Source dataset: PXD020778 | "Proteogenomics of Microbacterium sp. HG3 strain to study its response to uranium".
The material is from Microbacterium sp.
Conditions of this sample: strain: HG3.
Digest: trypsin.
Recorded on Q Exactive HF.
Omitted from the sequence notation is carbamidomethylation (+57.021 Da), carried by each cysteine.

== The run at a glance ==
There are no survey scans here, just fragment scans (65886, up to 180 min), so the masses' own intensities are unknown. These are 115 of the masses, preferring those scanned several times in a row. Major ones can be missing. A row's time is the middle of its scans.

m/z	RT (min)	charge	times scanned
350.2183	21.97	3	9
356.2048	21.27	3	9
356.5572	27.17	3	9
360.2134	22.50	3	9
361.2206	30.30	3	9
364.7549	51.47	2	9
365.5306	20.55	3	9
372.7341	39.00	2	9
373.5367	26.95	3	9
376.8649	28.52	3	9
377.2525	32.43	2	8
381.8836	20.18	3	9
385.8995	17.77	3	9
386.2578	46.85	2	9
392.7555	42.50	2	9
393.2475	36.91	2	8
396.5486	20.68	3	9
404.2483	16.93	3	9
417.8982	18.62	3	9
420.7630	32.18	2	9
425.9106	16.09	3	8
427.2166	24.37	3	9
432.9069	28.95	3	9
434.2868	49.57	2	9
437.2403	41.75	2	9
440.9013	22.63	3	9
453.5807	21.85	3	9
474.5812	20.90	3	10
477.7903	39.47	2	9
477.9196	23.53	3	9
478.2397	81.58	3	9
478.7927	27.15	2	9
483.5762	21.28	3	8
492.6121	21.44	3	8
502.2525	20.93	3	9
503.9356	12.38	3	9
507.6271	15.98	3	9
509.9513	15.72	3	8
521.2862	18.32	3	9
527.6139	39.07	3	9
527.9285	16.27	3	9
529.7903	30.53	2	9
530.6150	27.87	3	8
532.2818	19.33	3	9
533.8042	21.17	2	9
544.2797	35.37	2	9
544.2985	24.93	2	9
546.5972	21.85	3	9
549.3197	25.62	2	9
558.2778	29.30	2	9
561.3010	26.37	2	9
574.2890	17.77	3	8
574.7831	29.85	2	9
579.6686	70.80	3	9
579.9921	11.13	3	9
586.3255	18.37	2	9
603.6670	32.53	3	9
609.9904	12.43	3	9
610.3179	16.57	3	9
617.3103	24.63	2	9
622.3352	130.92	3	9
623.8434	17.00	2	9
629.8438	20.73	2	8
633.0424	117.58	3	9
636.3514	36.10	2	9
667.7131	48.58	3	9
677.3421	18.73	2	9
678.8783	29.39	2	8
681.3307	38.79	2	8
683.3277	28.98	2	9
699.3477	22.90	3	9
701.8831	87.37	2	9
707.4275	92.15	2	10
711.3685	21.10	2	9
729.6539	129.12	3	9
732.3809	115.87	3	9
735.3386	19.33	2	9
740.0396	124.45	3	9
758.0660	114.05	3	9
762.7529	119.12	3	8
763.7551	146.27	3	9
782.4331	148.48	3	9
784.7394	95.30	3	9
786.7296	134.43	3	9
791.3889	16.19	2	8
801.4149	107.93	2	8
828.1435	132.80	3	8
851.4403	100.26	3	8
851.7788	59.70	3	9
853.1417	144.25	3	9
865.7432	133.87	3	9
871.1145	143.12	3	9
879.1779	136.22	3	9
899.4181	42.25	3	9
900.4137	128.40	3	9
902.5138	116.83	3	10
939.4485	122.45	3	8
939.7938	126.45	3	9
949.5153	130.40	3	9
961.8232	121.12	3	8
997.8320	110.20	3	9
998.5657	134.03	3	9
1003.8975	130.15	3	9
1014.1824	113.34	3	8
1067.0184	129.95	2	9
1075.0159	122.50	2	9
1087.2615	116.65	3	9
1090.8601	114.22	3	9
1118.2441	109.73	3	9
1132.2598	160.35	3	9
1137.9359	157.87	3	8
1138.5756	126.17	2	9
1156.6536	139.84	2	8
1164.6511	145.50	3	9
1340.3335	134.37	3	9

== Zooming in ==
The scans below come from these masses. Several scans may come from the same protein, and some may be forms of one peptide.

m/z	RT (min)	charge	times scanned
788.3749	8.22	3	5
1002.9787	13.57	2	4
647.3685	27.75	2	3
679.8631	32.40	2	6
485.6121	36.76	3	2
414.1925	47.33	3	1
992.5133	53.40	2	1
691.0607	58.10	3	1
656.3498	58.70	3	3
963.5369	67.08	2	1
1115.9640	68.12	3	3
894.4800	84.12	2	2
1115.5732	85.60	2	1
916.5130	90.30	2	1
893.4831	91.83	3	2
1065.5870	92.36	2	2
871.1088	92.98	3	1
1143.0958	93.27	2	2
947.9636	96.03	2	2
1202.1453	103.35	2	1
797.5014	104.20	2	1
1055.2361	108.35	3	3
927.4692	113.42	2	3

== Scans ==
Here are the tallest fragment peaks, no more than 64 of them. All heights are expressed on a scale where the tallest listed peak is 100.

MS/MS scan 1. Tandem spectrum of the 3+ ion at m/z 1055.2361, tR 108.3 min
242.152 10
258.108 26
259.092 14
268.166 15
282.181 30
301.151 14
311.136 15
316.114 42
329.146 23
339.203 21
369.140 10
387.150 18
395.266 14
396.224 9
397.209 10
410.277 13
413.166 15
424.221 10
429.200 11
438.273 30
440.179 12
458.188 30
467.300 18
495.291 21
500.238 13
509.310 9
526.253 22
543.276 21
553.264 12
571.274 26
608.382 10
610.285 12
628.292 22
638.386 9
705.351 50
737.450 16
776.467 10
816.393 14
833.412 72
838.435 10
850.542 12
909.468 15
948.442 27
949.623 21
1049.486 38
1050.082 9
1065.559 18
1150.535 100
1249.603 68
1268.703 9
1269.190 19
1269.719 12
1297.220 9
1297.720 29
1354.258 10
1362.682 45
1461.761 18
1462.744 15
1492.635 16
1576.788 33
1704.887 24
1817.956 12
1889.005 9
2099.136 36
Marked peaks:
705.351 → y(7)
833.412 → y(8) +Q
948.442 → y(9) +D
1049.486 → y(10) +T
1150.535 → y(11) +T
1249.603 → y(12) +V
1362.682 → y(13) +L
1461.761 → y(14) +V
1576.788 → y(15) +D
1704.887 → y(16) +K
1817.956 → y(17) +I
1889.005 → y(18) +A
2099.136 → y(20) +PL
1050.082 → y(20)^2+
1268.703 → y(25)^2+
1297.220 → y(26)^2+ +G
329.146 → b(4)
458.188 → b(5) +E
571.274 → b(6) +L
628.292 → b(7) +G
838.435 → b(9) +PL
909.468 → b(10) +A
1065.559 → b(12) +GV
816.393 → y(8)-NH3
311.136 → b(4)-H2O
440.179 → b(5)-H2O
553.264 → b(6)-H2O
610.285 → b(7)-H2O
301.151 → a(4)
543.276 → a(6)
242.152 → internal-LAG
258.108 → internal-AGE
259.092 → internal-EE
268.166 → internal-LGP
282.181 → internal-PLA
316.114 → internal-GEE
339.203 → internal-GPLA
387.150 → internal-AGEE
395.266 → internal-PLAI
397.209 → internal-ELGP
429.200 → internal-GEEL
438.273 → internal-PLAGV
638.386 → internal-PLAIKD
Sequence: AAGEELGPLAGVPLAIKDVLVTTDQPTTSGSR, 0.99

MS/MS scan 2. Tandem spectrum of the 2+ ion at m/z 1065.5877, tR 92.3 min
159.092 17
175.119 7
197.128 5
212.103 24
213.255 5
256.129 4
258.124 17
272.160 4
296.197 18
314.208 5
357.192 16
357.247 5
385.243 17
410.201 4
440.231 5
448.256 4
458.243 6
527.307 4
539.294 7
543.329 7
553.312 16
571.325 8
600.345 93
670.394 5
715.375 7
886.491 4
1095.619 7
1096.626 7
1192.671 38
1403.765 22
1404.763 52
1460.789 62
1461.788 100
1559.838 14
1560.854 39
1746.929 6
Marked peaks:
175.119 → y(1) +R
600.345 → y(6)
715.375 → y(7) +D
1095.619 → y(11)
1192.671 → y(12) +P
1403.765 → y(14) +PN
1460.789 → y(15) +G
314.208 → b(3) +LTV
385.243 → b(4) +A
571.325 → b(5) +W
670.394 → b(6) +V
197.128 → b(2)-H2O
296.197 → b(3)-H2O
553.312 → b(5)-H2O
357.247 → a(4)
543.329 → a(5)
212.103 → internal-PN
256.129 → internal-PTG
258.124 → internal-AW
272.160 → internal-TVA
357.192 → internal-VAW
440.231 → internal-WVGP
458.243 → internal-TVAW
159.092 → immonium W
1096.626 → y(11) M+1
1461.788 → y(15) M+1
Sequence: LTVAWVGPNPPLAVDPTGAVR, 0.99

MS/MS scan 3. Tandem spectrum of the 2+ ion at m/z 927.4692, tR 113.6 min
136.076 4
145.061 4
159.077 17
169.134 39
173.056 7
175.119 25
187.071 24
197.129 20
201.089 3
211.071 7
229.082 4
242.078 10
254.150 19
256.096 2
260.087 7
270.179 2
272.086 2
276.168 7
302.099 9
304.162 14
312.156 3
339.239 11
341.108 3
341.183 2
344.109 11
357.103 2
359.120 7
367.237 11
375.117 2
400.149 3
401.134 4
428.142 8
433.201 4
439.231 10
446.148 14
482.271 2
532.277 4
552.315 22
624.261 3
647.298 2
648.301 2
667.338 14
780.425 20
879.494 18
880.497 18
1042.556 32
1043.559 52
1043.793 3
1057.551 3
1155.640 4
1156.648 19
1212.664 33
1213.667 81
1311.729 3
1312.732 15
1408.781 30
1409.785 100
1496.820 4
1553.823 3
Marked peaks:
175.119 → y(1) +R
276.168 → y(2) +T
439.231 → y(3) +Y
552.315 → y(4) +L
667.338 → y(5) +D
780.425 → y(6) +L
879.494 → y(7) +V
1042.556 → y(8) +Y
1155.640 → y(9) +L
1212.664 → y(10) +G
1311.729 → y(11) +V
1408.781 → y(12) +P
187.071 → b(2) +DA
302.099 → b(3) +D
359.120 → b(4) +G
446.148 → b(5) +S
341.108 → b(4)-H2O
428.142 → b(5)-H2O
624.261 → b(7)-H2O
159.077 → a(2)
242.078 → internal-DGS-H2O
254.150 → internal-PVG
260.087 → internal-DGS
270.179 → internal-VGL
341.183 → internal-GSPV
367.237 → internal-PVGL
136.076 → immonium Y
880.497 → y(7) M+1
Sequence: DADGSPVGLYVLDLYTR, 0.99

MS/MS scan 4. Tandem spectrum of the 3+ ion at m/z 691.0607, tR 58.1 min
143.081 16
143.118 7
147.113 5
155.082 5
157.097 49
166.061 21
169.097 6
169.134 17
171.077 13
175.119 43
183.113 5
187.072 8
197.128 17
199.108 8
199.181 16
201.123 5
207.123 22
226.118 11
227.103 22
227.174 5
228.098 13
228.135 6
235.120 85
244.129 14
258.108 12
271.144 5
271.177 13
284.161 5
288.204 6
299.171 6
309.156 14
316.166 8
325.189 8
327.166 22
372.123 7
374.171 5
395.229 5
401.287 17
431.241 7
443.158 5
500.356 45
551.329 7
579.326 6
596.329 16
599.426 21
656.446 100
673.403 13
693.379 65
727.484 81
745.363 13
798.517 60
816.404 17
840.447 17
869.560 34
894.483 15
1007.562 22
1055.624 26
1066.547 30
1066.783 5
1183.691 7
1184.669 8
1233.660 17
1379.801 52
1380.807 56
Marked peaks:
175.119 → y(1) +R
288.204 → y(2) +L
401.287 → y(3) +L
500.356 → y(4) +V
599.426 → y(5) +V
656.446 → y(6) +G
727.484 → y(7) +A
798.517 → y(8) +A
869.560 → y(9) +A
1055.624 → y(11) +GE
1183.691 → y(12) +Q
1379.801 → y(14) +PV
157.097 → b(2) +VG
244.129 → b(3) +S
271.177 → y(2)-NH3
226.118 → b(3)-H2O
327.166 → b(4)-H2O
143.081 → internal-AA
169.134 → internal-PV-CO
187.072 → internal-GE
197.128 → internal-PV
199.181 → internal-LL-CO
207.123 → internal-PH-CO
227.174 → internal-LL
228.135 → internal-VQ
235.120 → internal-PH
258.108 → internal-GEA
299.171 → internal-AAGV
325.189 → internal-PVQ
431.241 → internal-PHPV
1380.807 → y(14) M+1
Sequence: VGSTIPHPVQGEAAAGVVLLR, 0.99
Source protein: Small ribosomal subunit protein uS5 (rpsE, A0A4Y4B1K9, Microbacterium maritypicum)

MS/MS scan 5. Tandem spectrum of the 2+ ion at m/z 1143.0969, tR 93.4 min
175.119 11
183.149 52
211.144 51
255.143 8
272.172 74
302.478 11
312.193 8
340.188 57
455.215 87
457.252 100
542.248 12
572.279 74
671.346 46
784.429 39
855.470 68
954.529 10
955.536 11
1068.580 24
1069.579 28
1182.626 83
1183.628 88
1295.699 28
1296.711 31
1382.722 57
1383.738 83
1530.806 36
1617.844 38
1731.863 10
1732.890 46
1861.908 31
Marked peaks:
175.119 → y(1) +R
272.172 → y(2) +P
457.252 → y(4) +GQ
572.279 → y(5) +D
671.346 → y(6) +V
784.429 → y(7) +L
855.470 → y(8) +A
954.529 → y(9) +V
1068.580 → y(10) +N
1182.626 → y(11) +N
1295.699 → y(12) +I
1382.722 → y(13) +S
1731.863 → y(16) +DSF
312.193 → b(3) +LTP
255.143 → y(2)-NH3
183.149 → internal-PL-CO
211.144 → internal-PL
340.188 → internal-PLE
455.215 → internal-PLED
542.248 → internal-PLEDS
955.536 → y(9) M+1
1069.579 → y(10) M+1
1183.628 → y(11) M+1
1296.711 → y(12) M+1
Sequence: LTPLEDSFSINNVALVDGQPR, 0.99

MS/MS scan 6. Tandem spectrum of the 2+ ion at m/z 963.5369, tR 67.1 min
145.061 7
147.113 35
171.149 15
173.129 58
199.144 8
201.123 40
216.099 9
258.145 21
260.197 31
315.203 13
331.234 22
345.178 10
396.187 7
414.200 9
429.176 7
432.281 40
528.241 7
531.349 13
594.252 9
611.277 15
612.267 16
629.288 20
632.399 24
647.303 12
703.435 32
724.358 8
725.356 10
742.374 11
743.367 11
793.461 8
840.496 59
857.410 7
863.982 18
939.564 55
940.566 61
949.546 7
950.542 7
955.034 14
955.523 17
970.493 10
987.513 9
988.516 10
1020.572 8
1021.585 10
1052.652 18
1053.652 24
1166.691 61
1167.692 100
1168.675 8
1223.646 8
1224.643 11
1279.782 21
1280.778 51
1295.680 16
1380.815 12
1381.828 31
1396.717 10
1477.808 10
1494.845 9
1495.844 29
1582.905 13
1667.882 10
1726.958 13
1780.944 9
Marked peaks:
147.113 → y(1) +K
260.197 → y(2) +L
331.234 → y(3) +A
432.281 → y(4) +T
531.349 → y(5) +V
632.399 → y(6) +T
703.435 → y(7) +A
840.496 → y(8) +H
939.564 → y(9) +V
1052.652 → y(10) +I
1166.691 → y(11) +N
1279.782 → y(12) +I
1380.815 → y(13) +T
201.123 → b(2) +SL
258.145 → b(3) +G
345.178 → b(4) +S
647.303 → b(7) +SNT
987.513 → b(10) +INI
1223.646 → b(12) +VH
414.200 → b(5)-H2O
528.241 → b(6)-H2O
629.288 → b(7)-H2O
742.374 → b(8)-H2O
857.410 → b(9)-NH3
970.493 → b(10)-NH3
173.129 → a(2)
955.034 → parent-NH3^2+
145.061 → internal-GS
216.099 → internal-NT
940.566 → y(9) M+1
988.516 → b(10) M+1
1224.643 → b(12) M+1
Sequence: SLGSSNTINIVHATVTALK, 0.99
Source protein: Small ribosomal subunit protein uS5 (rpsE, A0A4Y4B1K9, Microbacterium maritypicum)

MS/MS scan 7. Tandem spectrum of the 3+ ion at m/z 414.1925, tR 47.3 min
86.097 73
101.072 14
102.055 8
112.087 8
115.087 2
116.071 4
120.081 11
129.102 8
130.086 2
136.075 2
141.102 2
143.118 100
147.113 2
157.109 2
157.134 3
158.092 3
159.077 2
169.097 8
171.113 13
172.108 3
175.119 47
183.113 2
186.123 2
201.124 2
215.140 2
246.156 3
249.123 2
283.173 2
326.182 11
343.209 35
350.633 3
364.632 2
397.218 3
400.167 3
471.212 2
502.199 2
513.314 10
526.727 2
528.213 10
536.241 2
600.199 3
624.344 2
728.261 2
Marked peaks:
175.119 → y(1) +R
246.156 → y(2) +A
343.209 → y(3) +P
172.108 → y(3)^2+
513.314 → y(5) +VA
471.212 → y(8)^2+ +FD[Cation:Ca]Q
171.113 → b(2) +GL
600.199 → b(5) +EFD[Cation:Ca]
728.261 → b(6) +Q
157.109 → y(1)-H2O
158.092 → y(1)-NH3
326.182 → y(3)-NH3
397.218 → y(4)-NH3
624.344 → y(6)-NH3
526.727 → y(9)-H2O^2+
143.118 → a(2)
141.102 → internal-AP-CO
169.097 → internal-AP
86.097 → immonium L/I
101.072 → immonium Q
102.055 → immonium E
112.087 → immonium R-NH3
120.081 → immonium F
Sequence: GLEFDQVAPAR plus a calcium ion in place of two protons (+37.947 Da), site not determined, 0.90
Source protein: Small ribosomal subunit protein uS5 (rpsE, A0A4Y4B1K9, Microbacterium maritypicum)

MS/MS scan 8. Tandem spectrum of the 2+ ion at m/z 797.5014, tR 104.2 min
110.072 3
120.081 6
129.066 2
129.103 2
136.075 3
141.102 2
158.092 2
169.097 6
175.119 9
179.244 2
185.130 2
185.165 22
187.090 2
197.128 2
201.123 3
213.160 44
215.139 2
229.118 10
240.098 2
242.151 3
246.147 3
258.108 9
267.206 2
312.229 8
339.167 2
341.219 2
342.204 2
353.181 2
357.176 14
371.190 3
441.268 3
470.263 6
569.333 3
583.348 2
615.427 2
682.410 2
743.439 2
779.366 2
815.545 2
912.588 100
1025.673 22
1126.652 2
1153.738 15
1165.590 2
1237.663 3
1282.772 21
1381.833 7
Marked peaks:
175.119 → y(1) +R
615.427 → y(5)
815.545 → y(7) +TV
912.588 → y(8) +P
1025.673 → y(9) +L
1153.738 → y(10) +Q
1282.772 → y(11) +E
1381.833 → y(12) +V
213.160 → b(2) +VL
312.229 → b(3) +V
441.268 → b(4) +E
569.333 → b(5) +Q
682.410 → b(6) +L
158.092 → y(1)-NH3
185.165 → a(2)
197.128 → internal-TL-H2O
201.123 → internal-TV
215.139 → internal-TL
229.118 → internal-VE
240.098 → internal-EQ-H2O
242.151 → internal-QL
258.108 → internal-EQ
339.167 → internal-VEQ-H2O
342.204 → internal-LVE
353.181 → internal-EQL-H2O
357.176 → internal-VEQ
371.190 → internal-EQL
470.263 → internal-LVEQ
Sequence: VLVEQLPTVTLLLR, 0.99

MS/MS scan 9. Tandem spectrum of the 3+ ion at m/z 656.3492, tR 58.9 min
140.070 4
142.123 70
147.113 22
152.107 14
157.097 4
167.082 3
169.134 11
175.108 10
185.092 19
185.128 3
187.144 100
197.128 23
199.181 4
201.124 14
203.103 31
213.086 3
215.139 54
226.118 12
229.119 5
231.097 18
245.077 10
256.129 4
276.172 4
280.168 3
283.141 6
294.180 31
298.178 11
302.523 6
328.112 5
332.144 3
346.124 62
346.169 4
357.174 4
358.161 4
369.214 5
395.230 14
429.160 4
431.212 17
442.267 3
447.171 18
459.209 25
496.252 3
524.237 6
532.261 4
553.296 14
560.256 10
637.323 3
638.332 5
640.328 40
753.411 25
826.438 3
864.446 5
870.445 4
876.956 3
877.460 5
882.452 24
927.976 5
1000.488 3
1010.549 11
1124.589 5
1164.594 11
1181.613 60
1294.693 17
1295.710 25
Marked peaks:
147.113 → y(1) +K
294.180 → y(2) +F
395.230 → y(3) +T
553.296 → y(5) +GT
640.328 → y(6) +S
753.411 → y(7) +I
882.452 → y(8) +E
1010.549 → y(9) +K
1124.589 → y(10) +N
1181.613 → y(11) +G
1294.693 → y(12) +I
826.438 → y(15)^2+ +EDI
876.956 → y(16)^2+ +T
215.139 → b(2) +IT
560.256 → b(5) +TED
276.172 → y(2)-H2O
864.446 → y(8)-H2O
1164.594 → y(11)-NH3
197.128 → b(2)-H2O
298.178 → b(3)-H2O
187.144 → a(2)
532.261 → a(5)
175.108 → internal-TT-CO
185.092 → internal-TT-H2O
201.124 → internal-IS
203.103 → internal-TT
213.086 → internal-TE-H2O
229.119 → internal-DI
231.097 → internal-TE
245.077 → internal-ED
328.112 → internal-TED-H2O
332.144 → internal-TTE
346.124 → internal-TED
358.161 → internal-EDI
447.171 → internal-TTED
459.209 → internal-TEDI
877.460 → y(16)^2+ M+1
Sequence: ITTEDIIGNKEISGTTFK, 0.99

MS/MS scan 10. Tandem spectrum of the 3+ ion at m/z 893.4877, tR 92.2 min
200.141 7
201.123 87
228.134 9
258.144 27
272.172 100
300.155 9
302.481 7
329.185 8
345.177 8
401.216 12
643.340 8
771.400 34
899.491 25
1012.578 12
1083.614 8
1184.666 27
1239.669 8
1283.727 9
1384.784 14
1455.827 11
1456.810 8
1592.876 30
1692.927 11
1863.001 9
Relative to scan 6, this peptide measures about 752.38 Da heavier. Recurring here: that scan's b(2), b(3) and b(4). Shifted by that mass: that scan's y(1) to 899.491 (y(7) here), y(2) to 1012.578 (y(8) here), y(3) to 1083.614 (y(9) here), y(4) to 1184.666 (y(10) here), y(5) to 1283.727 (y(11) here).
Marked peaks:
272.172 → y(2) +PR
401.216 → y(3) +E
643.340 → y(5) +LE
771.400 → y(6) +Q
899.491 → y(7) +K
1012.578 → y(8) +L
1083.614 → y(9) +A
1184.666 → y(10) +T
1283.727 → y(11) +V
1384.784 → y(12) +T
1455.827 → y(13) +A
1592.876 → y(14) +H
1239.669 → y(23)^2+
201.123 → b(2) +SL
258.144 → b(3) +G
345.177 → b(4) +S
200.141 → internal-IN-CO
228.134 → internal-IN
329.185 → internal-NTI
Sequence: SLGSSNTINIVHATVTALKQLEEPR, 0.99
Source protein: Small ribosomal subunit protein uS5 (rpsE, A0A4Y4B1K9, Microbacterium maritypicum)

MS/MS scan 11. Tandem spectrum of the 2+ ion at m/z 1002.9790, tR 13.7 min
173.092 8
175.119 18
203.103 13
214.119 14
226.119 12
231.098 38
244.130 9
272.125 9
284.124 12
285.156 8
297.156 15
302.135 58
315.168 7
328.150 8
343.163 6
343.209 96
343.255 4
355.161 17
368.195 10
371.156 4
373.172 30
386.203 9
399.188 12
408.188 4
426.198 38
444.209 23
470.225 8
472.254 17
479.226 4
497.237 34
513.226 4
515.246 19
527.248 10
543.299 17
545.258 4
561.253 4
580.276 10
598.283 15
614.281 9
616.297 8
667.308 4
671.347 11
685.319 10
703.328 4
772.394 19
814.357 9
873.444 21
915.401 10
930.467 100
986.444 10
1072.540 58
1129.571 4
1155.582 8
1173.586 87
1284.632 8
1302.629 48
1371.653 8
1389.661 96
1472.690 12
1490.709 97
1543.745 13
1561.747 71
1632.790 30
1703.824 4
Marked peaks:
175.119 → y(1) +R
343.209 → y(3) +PA
472.254 → y(4) +E
671.347 → y(6) +QA
772.394 → y(7) +T
873.444 → y(8) +T
930.467 → y(9) +G
1072.540 → y(11) +AA
1173.586 → y(12) +T
1302.629 → y(13) +E
1389.661 → y(14) +S
1490.709 → y(15) +T
1561.747 → y(16) +A
1632.790 → y(17) +A
1703.824 → y(18) +A
231.098 → b(2) +TE
302.135 → b(3) +A
373.172 → b(4) +A
444.209 → b(5) +A
515.246 → b(6) +A
616.297 → b(7) +T
703.328 → b(8) +S
1155.582 → y(12)-H2O
1371.653 → y(14)-H2O
1472.690 → y(15)-H2O
1543.745 → y(16)-H2O
284.124 → b(3)-H2O
355.161 → b(4)-H2O
426.198 → b(5)-H2O
497.237 → b(6)-H2O
598.283 → b(7)-H2O
685.319 → b(8)-H2O
814.357 → b(9)-H2O
915.401 → b(10)-H2O
986.444 → b(11)-H2O
203.103 → a(2)
173.092 → internal-AT
214.119 → internal-AAA
226.119 → internal-AAT-H2O
244.130 → internal-AAT
272.125 → internal-EAA
285.156 → internal-AAAA
315.168 → internal-AAAT
343.163 → internal-EAAA
Sequence: TEAAAATSETAAGTTQAEPAR, 0.99
Source protein: Small ribosomal subunit protein uS5 (rpsE, A0A4Y4B1K9, Microbacterium maritypicum)

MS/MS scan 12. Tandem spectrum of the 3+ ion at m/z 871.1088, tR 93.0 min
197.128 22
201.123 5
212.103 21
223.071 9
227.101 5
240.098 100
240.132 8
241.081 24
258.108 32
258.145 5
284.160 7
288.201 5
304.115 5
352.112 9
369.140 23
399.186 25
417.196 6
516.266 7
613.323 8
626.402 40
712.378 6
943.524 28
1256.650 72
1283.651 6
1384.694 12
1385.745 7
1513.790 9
Marked peaks:
288.201 → y(2) +LR
626.402 → y(5) +PQL
943.524 → y(7) +WM
1256.650 → y(10) +PTD
1513.790 → y(12) +EK
258.108 → b(2) +EQ
240.098 → b(2)-H2O
241.081 → b(2)-NH3
369.140 → b(3)-H2O
197.128 → internal-PV
227.101 → internal-EP
258.145 → internal-EK
284.160 → internal-PVS
304.115 → internal-SDT
399.186 → internal-PVSD
613.323 → internal-PVSDTL
Sequence: EQEPVSDTLVEKPTDWMPQLLR, 0.70; else EQEPVSDTIVEKPTDWMPQLLR, 0.20
Source protein: Septum formation initiator family protein (NMQ05_12210, A0ACD4B2S6, Microbacterium maritypicum)

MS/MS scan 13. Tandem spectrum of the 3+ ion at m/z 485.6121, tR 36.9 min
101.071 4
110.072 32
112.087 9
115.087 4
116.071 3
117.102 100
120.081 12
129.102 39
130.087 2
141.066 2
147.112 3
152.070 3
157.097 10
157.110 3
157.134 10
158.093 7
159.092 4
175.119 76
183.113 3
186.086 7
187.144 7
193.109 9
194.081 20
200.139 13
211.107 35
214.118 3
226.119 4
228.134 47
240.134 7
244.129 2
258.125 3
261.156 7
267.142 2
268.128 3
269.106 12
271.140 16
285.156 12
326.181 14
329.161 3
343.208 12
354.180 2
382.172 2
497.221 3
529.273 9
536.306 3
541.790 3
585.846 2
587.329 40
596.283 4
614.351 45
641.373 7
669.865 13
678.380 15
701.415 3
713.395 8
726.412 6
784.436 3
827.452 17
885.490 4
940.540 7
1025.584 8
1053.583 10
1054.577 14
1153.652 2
Marked peaks:
175.119 → y(1) +R
343.208 → y(3) +PA
587.329 → y(5) +PF
536.306 → y(9)^2+
585.846 → y(10)^2+ +V
614.351 → y(11)^2+ +G
678.380 → y(12)^2+ +Q
228.134 → b(2) +VQ
285.156 → b(3) +G
157.110 → y(1)-H2O
158.093 → y(1)-NH3
326.181 → y(3)-NH3
827.452 → y(7)-NH3
940.540 → y(8)-NH3
1054.577 → y(9)-NH3
1153.652 → y(10)-NH3
669.865 → y(12)-NH3^2+
211.107 → b(2)-NH3
267.142 → b(3)-H2O
268.128 → b(3)-NH3
200.139 → a(2)
129.102 → internal-GV-CO
157.097 → internal-GV
186.086 → internal-QG
214.118 → internal-VN
271.140 → internal-GVN
101.071 → immonium Q
112.087 → immonium R-NH3
120.081 → immonium F
Sequence: VQGVNLTRPFPAR, 0.99
Source protein: PH domain-containing protein (F6W70_12515, A0AAD3X2H9, Microbacterium maritypicum)
Probable co-eluting peptide: WAALPAADR (2+, m/z 485.76): b(2) 258.125, b(3) 329.161, y(5) 529.273, y(7) 713.395, y(8) 784.436

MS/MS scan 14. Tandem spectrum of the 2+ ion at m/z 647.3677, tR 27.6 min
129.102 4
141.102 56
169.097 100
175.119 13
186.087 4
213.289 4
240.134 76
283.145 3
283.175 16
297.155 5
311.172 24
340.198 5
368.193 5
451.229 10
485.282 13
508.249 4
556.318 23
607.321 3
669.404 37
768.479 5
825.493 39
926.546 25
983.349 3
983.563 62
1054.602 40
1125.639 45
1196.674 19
Marked peaks:
175.119 → y(1) +R
485.282 → y(5)
556.318 → y(6) +A
669.404 → y(7) +I
768.479 → y(8) +V
825.493 → y(9) +G
926.546 → y(10) +T
983.563 → y(11) +G
1054.602 → y(12) +A
1125.639 → y(13) +A
1196.674 → y(14) +A
169.097 → b(2) +PA
240.134 → b(3) +A
311.172 → b(4) +A
368.193 → b(5) +G
451.229 → b(6)-H2O
508.249 → b(7)-H2O
607.321 → b(8)-H2O
141.102 → a(2)
283.175 → a(4)
340.198 → a(5)
186.087 → internal-AGG
Sequence: PAAAGTGVIAGGPVR, 0.99
Source protein: Small ribosomal subunit protein uS5 (rpsE, A0A4Y4B1K9, Microbacterium maritypicum)

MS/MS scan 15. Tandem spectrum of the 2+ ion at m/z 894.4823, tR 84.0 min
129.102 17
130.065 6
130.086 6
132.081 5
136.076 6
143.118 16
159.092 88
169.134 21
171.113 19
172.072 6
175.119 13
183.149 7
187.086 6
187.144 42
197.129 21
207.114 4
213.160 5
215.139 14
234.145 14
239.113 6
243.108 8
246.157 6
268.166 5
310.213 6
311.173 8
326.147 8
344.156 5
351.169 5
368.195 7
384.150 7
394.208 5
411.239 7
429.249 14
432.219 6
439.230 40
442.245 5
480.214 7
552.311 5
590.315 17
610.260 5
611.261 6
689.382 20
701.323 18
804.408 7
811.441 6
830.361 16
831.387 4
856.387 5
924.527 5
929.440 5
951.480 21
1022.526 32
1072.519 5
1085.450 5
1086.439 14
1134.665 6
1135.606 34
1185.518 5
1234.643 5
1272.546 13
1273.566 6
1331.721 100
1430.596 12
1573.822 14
Marked peaks:
590.315 → y(6)
689.382 → y(7) +V
804.408 → y(8) +D
951.480 → y(9) +F
1022.526 → y(10) +A
1135.606 → y(11) +L
1331.721 → y(13) +PV
1573.822 → y(17)
215.139 → b(2) +TL
129.102 → y(1)-H2O
130.086 → y(1)-NH3
197.129 → b(2)-H2O
311.173 → b(4)-H2O
368.195 → b(5)-H2O
439.230 → b(6)-H2O
187.144 → a(2)
143.118 → internal-LG-CO
171.113 → internal-LG
172.072 → internal-GGG
213.160 → internal-VL
243.108 → internal-GGGA
268.166 → internal-APV
310.213 → internal-PVL
Sequence: TLGGGAPVLAFDVGGTDIK, 0.99

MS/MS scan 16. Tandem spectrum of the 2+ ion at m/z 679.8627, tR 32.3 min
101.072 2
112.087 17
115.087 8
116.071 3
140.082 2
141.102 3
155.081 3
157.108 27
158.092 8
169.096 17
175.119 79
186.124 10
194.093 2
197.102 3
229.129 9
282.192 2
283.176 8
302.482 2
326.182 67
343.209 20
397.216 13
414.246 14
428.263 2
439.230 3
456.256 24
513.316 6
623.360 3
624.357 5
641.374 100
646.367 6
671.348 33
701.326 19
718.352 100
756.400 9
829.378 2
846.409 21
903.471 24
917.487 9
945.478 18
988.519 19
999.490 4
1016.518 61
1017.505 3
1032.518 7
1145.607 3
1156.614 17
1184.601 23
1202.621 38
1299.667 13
Against scan 7, the neutral mass is about 118.16 Da heavier. The peaks in common include scan 7's y(1), y(3) and y(5). Moved by the same mass: that scan's b(5) to 718.352 (b(6) here), b(6) to 846.409 (b(7) here).
Marked peaks:
175.119 → y(1) +R
343.209 → y(3) +PA
414.246 → y(4) +A
513.316 → y(5) +V
641.374 → y(6) +Q
756.400 → y(7) +D
903.471 → y(8) +F
1032.518 → y(9) +E
1145.607 → y(10) +L
1202.621 → y(11) +G
456.256 → b(4)
718.352 → b(6) +FD
846.409 → b(7) +Q
945.478 → b(8) +V
1016.518 → b(9) +A
1184.601 → b(11) +PA
157.108 → y(1)-H2O
158.092 → y(1)-NH3
229.129 → y(2)-NH3
326.182 → y(3)-NH3
397.216 → y(4)-NH3
197.102 → b(2)-NH3
439.230 → b(4)-NH3
701.326 → b(6)-NH3
829.378 → b(7)-NH3
999.490 → b(9)-NH3
428.263 → a(4)
917.487 → a(8)
988.519 → a(9)
1156.614 → a(11)
671.348 → parent-NH3^2+
141.102 → internal-AP-CO
169.096 → internal-AP
101.072 → immonium Q
112.087 → immonium R-NH3
Sequence: RGLEFDQVAPAR, 0.99
Source protein: Small ribosomal subunit protein uS5 (rpsE, A0A4Y4B1K9, Microbacterium maritypicum)

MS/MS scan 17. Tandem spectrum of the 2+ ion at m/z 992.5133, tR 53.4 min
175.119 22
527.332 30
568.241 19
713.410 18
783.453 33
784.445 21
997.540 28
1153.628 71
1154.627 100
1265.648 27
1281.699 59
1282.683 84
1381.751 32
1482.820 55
Marked peaks:
175.119 → y(1) +R
527.332 → y(5)
783.453 → y(8) +AAN
997.540 → y(10) +DV
1153.628 → y(12) +GV
1281.699 → y(13) +Q
1154.627 → y(12) M+1
Sequence: SDAGTATVQGVDVAANPVGVR, 0.90

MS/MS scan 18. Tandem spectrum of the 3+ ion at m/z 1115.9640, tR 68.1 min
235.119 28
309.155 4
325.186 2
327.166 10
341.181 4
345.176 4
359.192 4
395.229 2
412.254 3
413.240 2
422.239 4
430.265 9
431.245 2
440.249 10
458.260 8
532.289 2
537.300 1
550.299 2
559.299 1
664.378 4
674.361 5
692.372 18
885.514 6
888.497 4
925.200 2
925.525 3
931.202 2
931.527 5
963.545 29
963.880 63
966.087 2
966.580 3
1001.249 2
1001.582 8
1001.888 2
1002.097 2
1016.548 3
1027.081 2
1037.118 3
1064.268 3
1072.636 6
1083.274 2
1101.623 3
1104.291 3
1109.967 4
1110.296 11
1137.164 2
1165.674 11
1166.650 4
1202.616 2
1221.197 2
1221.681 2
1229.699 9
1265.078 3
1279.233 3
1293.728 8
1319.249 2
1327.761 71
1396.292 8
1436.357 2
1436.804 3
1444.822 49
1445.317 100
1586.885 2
Marked peaks:
1293.728 → y(15)
966.087 → y(21)^2+
1037.118 → y(23)^2+ +AA
1072.636 → y(24)^2+ +A
1137.164 → y(25)^2+ +E
1165.674 → y(26)^2+ +G
1229.699 → y(27)^2+ +Q
1279.233 → y(28)^2+ +V
1327.761 → y(29)^2+ +P
1396.292 → y(30)^2+ +H
1444.822 → y(31)^2+ +P
345.176 → b(4)
458.260 → b(5) +I
692.372 → b(7) +PH
888.497 → b(9) +PV
1016.548 → b(10) +Q
1202.616 → b(12) +GE
1027.081 → b(21)^2+
1221.197 → y(27)-NH3^2+
1319.249 → y(29)-NH3^2+
1586.885 → y(34)-NH3^2+
327.166 → b(4)-H2O
440.249 → b(5)-H2O
674.361 → b(7)-H2O
430.265 → a(5)
664.378 → a(7)
1109.967 → parent-H2O^3+
1110.296 → parent-NH3^3+
235.119 → internal-PH
325.186 → internal-PVQ
359.192 → internal-GSTI
559.299 → internal-PHPVQ
966.580 → y(21)^2+ M+1
1445.317 → y(31)^2+ M+1
Sequence: VGSTIPHPVQGEAAAGVVLLRPAAAGTGVIAGGPVR, 0.90
Source protein: Small ribosomal subunit protein uS5 (rpsE, A0A4Y4B1K9, Microbacterium maritypicum)

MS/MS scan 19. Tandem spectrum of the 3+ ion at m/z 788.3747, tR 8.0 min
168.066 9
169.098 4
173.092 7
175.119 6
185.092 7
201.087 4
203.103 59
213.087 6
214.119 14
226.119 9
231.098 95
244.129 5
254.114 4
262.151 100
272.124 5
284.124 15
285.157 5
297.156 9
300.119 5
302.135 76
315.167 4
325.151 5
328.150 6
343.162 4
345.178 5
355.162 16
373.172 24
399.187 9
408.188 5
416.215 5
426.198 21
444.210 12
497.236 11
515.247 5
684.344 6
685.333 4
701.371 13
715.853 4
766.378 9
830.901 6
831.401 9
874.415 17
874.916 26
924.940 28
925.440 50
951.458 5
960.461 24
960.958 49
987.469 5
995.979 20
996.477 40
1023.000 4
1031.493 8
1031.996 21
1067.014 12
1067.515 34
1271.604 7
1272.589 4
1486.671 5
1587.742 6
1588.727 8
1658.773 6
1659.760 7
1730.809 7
Against scan 11, this peptide measures about 358.16 Da heavier. Shared peaks include that scan's b(2), b(3), b(4), b(5), b(6) and y(1). Moved by the same mass: scan 11's y(3) to 701.371 (y(6) here).
Marked peaks:
175.119 → y(1) +R
262.151 → y(2) +S
701.371 → y(6)
715.853 → y(14)^2+
766.378 → y(15)^2+ +T
830.901 → y(16)^2+ +E
874.415 → y(17)^2+ +S
924.940 → y(18)^2+ +T
960.461 → y(19)^2+ +A
995.979 → y(20)^2+ +A
1031.493 → y(21)^2+ +A
1067.014 → y(22)^2+ +A
231.098 → b(2) +TE
302.135 → b(3) +A
373.172 → b(4) +A
444.210 → b(5) +A
515.247 → b(6) +A
684.344 → y(6)-NH3
1271.604 → y(12)-NH3
1730.809 → y(17)-NH3
951.458 → y(19)-H2O^2+
987.469 → y(20)-NH3^2+
213.087 → b(2)-H2O
284.124 → b(3)-H2O
355.162 → b(4)-H2O
426.198 → b(5)-H2O
497.236 → b(6)-H2O
203.103 → a(2)
345.178 → a(4)
416.215 → a(5)
169.098 → internal-PA
173.092 → internal-AT
201.087 → internal-EA
214.119 → internal-AAA
226.119 → internal-AAT-H2O
244.129 → internal-AAT
254.114 → internal-EAA-H2O
272.124 → internal-EAA
285.157 → internal-AAAA
315.167 → internal-AAAT
343.162 → internal-EAAA
831.401 → y(16)^2+ M+1
874.916 → y(17)^2+ M+1
925.440 → y(18)^2+ M+1
960.958 → y(19)^2+ M+1
996.477 → y(20)^2+ M+1
Sequence: TEAAAATSETAAGTTQAEPARDSR, 0.99
Source protein: Small ribosomal subunit protein uS5 (rpsE, A0A4Y4B1K9, Microbacterium maritypicum)

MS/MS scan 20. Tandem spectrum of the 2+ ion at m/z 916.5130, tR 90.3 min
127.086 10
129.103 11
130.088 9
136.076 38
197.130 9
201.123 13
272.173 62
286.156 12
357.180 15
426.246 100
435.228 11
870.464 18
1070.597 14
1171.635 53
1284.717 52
Marked peaks:
426.246 → y(4)
870.464 → y(8)
1070.597 → y(10) +TV
1171.635 → y(11) +T
1284.717 → y(12) +L
435.228 → b(4)
197.130 → b(2)-H2O
201.123 → internal-TV
136.076 → immonium Y
Sequence: ITYGLLTTVTETLPPGR, 0.90
Source protein: PH domain-containing protein (F6W70_12515, A0AAD3X2H9, Microbacterium maritypicum)

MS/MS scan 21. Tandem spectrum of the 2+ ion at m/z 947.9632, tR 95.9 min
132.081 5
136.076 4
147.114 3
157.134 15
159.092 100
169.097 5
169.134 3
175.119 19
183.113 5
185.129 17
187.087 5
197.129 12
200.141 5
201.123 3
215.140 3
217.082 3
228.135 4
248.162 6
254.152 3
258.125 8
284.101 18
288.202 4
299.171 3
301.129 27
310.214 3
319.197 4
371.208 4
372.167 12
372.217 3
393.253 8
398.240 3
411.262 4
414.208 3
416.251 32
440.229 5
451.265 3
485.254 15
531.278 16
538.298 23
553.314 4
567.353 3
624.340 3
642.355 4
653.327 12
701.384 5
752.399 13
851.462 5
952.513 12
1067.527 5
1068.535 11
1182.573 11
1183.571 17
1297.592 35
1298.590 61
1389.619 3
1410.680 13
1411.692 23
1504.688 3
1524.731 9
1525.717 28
Marked peaks:
175.119 → y(1) +R
288.202 → y(2) +L
451.265 → y(3) +Y
538.298 → y(4) +S
653.327 → y(5) +D
752.399 → y(6) +V
851.462 → y(7) +V
952.513 → y(8) +T
1067.527 → y(9) +D
1182.573 → y(10) +D
1297.592 → y(11) +D
1410.680 → y(12) +I
1524.731 → y(13) +N
185.129 → b(2) +IA
371.208 → b(3) +W
485.254 → b(4) +N
157.134 → a(2)
183.113 → internal-TV-H2O
200.141 → internal-NI-CO
201.123 → internal-TV
217.082 → internal-DT
228.135 → internal-NI
258.125 → internal-AW
301.129 → internal-WN
372.167 → internal-AWN
136.076 → immonium Y
159.092 → immonium W
Sequence: IAWNIDDDTVVDSYLR, 0.99

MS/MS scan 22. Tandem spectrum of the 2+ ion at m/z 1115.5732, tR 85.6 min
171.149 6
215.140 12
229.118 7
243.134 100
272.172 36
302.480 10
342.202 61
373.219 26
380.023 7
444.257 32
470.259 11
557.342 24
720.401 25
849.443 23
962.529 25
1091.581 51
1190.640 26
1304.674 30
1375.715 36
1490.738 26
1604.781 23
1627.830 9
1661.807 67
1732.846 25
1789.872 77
Marked peaks:
272.172 → y(2) +PR
373.219 → y(3) +T
444.257 → y(4) +A
557.342 → y(5) +L
720.401 → y(6) +Y
849.443 → y(7) +E
962.529 → y(8) +L
1091.581 → y(9) +E
1190.640 → y(10) +V
1304.674 → y(11) +N
1375.715 → y(12) +A
1490.738 → y(13) +D
1604.781 → y(14) +N
1661.807 → y(15) +G
1732.846 → y(16) +A
1789.872 → y(17) +G
243.134 → b(2) +LE
342.202 → b(3) +V
215.140 → a(2)
229.118 → internal-EV
Sequence: LEVVGAGNDANVELEYLATPR, 0.99
Source protein: PH domain-containing protein (F6W70_12515, A0AAD3X2H9, Microbacterium maritypicum)

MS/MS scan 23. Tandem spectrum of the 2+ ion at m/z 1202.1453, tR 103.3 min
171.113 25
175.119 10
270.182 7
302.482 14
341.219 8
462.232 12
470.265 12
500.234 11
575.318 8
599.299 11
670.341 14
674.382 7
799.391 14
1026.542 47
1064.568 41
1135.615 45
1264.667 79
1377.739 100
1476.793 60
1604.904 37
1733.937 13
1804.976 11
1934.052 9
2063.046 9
Marked peaks:
175.119 → y(1) +R
462.232 → y(4) +GTE
575.318 → y(5) +L
674.382 → y(6) +V
1064.568 → y(10)
1135.615 → y(11) +A
1264.667 → y(12) +E
1377.739 → y(13) +I
1476.793 → y(14) +V
1604.904 → y(15) +K
1733.937 → y(16) +E
1804.976 → y(17) +A
1934.052 → y(18) +E
2063.046 → y(19) +E
171.113 → b(2) +AV
270.182 → b(3) +V
341.219 → b(4) +A
470.265 → b(5) +E
599.299 → b(6) +E
670.341 → b(7) +A
799.391 → b(8) +E
1026.542 → b(10) +KV
Sequence: AVVAEEAEKVIEAGGLYVLGTER, 0.99

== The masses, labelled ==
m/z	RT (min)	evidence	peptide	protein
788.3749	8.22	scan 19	TEAAAATSETAAGTTQAEPARDSR	rpsE
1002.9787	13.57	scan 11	TEAAAATSETAAGTTQAEPAR	rpsE
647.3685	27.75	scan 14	PAAAGTGVIAGGPVR	rpsE
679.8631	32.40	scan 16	RGLEFDQVAPAR	rpsE
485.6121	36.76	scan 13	VQGVNLTRPFPAR	PH domain-containing protein (A0AAD3X2H9)
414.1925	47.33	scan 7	GLEFDQVAPAR and a calcium ion in place of two protons (+37.947 Da), position not fixed by the fragments	rpsE
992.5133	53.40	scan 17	SDAGTATVQGVDVAANPVGVR	-
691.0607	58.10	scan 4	VGSTIPHPVQGEAAAGVVLLR	rpsE
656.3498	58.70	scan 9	ITTEDIIGNKEISGTTFK	-
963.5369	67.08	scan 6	SLGSSNTINIVHATVTALK	rpsE
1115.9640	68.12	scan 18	VGSTIPHPVQGEAAAGVVLLRPAAAGTGVIAGGPVR	rpsE
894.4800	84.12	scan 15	TLGGGAPVLAFDVGGTDIK	-
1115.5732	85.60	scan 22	LEVVGAGNDANVELEYLATPR	PH domain-containing protein (A0AAD3X2H9)
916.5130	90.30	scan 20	ITYGLLTTVTETLPPGR	PH domain-containing protein (A0AAD3X2H9)
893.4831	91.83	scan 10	SLGSSNTINIVHATVTALKQLEEPR	rpsE
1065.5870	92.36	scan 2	LTVAWVGPNPPLAVDPTGAVR	-
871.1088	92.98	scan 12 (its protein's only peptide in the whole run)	EQEPVSDTLVEKPTDWMPQLLR (I or L uncertain)	Septum formation initiator family protein (A0ACD4B2S6) (rests on one peptide)
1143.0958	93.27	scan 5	LTPLEDSFSINNVALVDGQPR	-
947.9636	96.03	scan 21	IAWNIDDDTVVDSYLR	-
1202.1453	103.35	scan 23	AVVAEEAEKVIEAGGLYVLGTER	-
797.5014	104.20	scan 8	VLVEQLPTVTLLLR	-
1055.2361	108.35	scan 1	AAGEELGPLAGVPLAIKDVLVTTDQPTTSGSR	-
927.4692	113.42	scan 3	DADGSPVGLYVLDLYTR	-

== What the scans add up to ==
- Scans 4, 6, 7, 10, 11, 14, 16, 18 and 19: 9 peptides of Small ribosomal subunit protein uS5 (rpsE, A0A4Y4B1K9, Microbacterium maritypicum). These scans cover residues 10-33, 126-161, 176-200 and 206-217 of its 233 residues.
- Scans 13, 20 and 22: 3 peptides of PH domain-containing protein (F6W70_12515, A0AAD3X2H9, Microbacterium maritypicum). These scans cover residues 146-158, 165-185 and 339-355 of its 681 residues.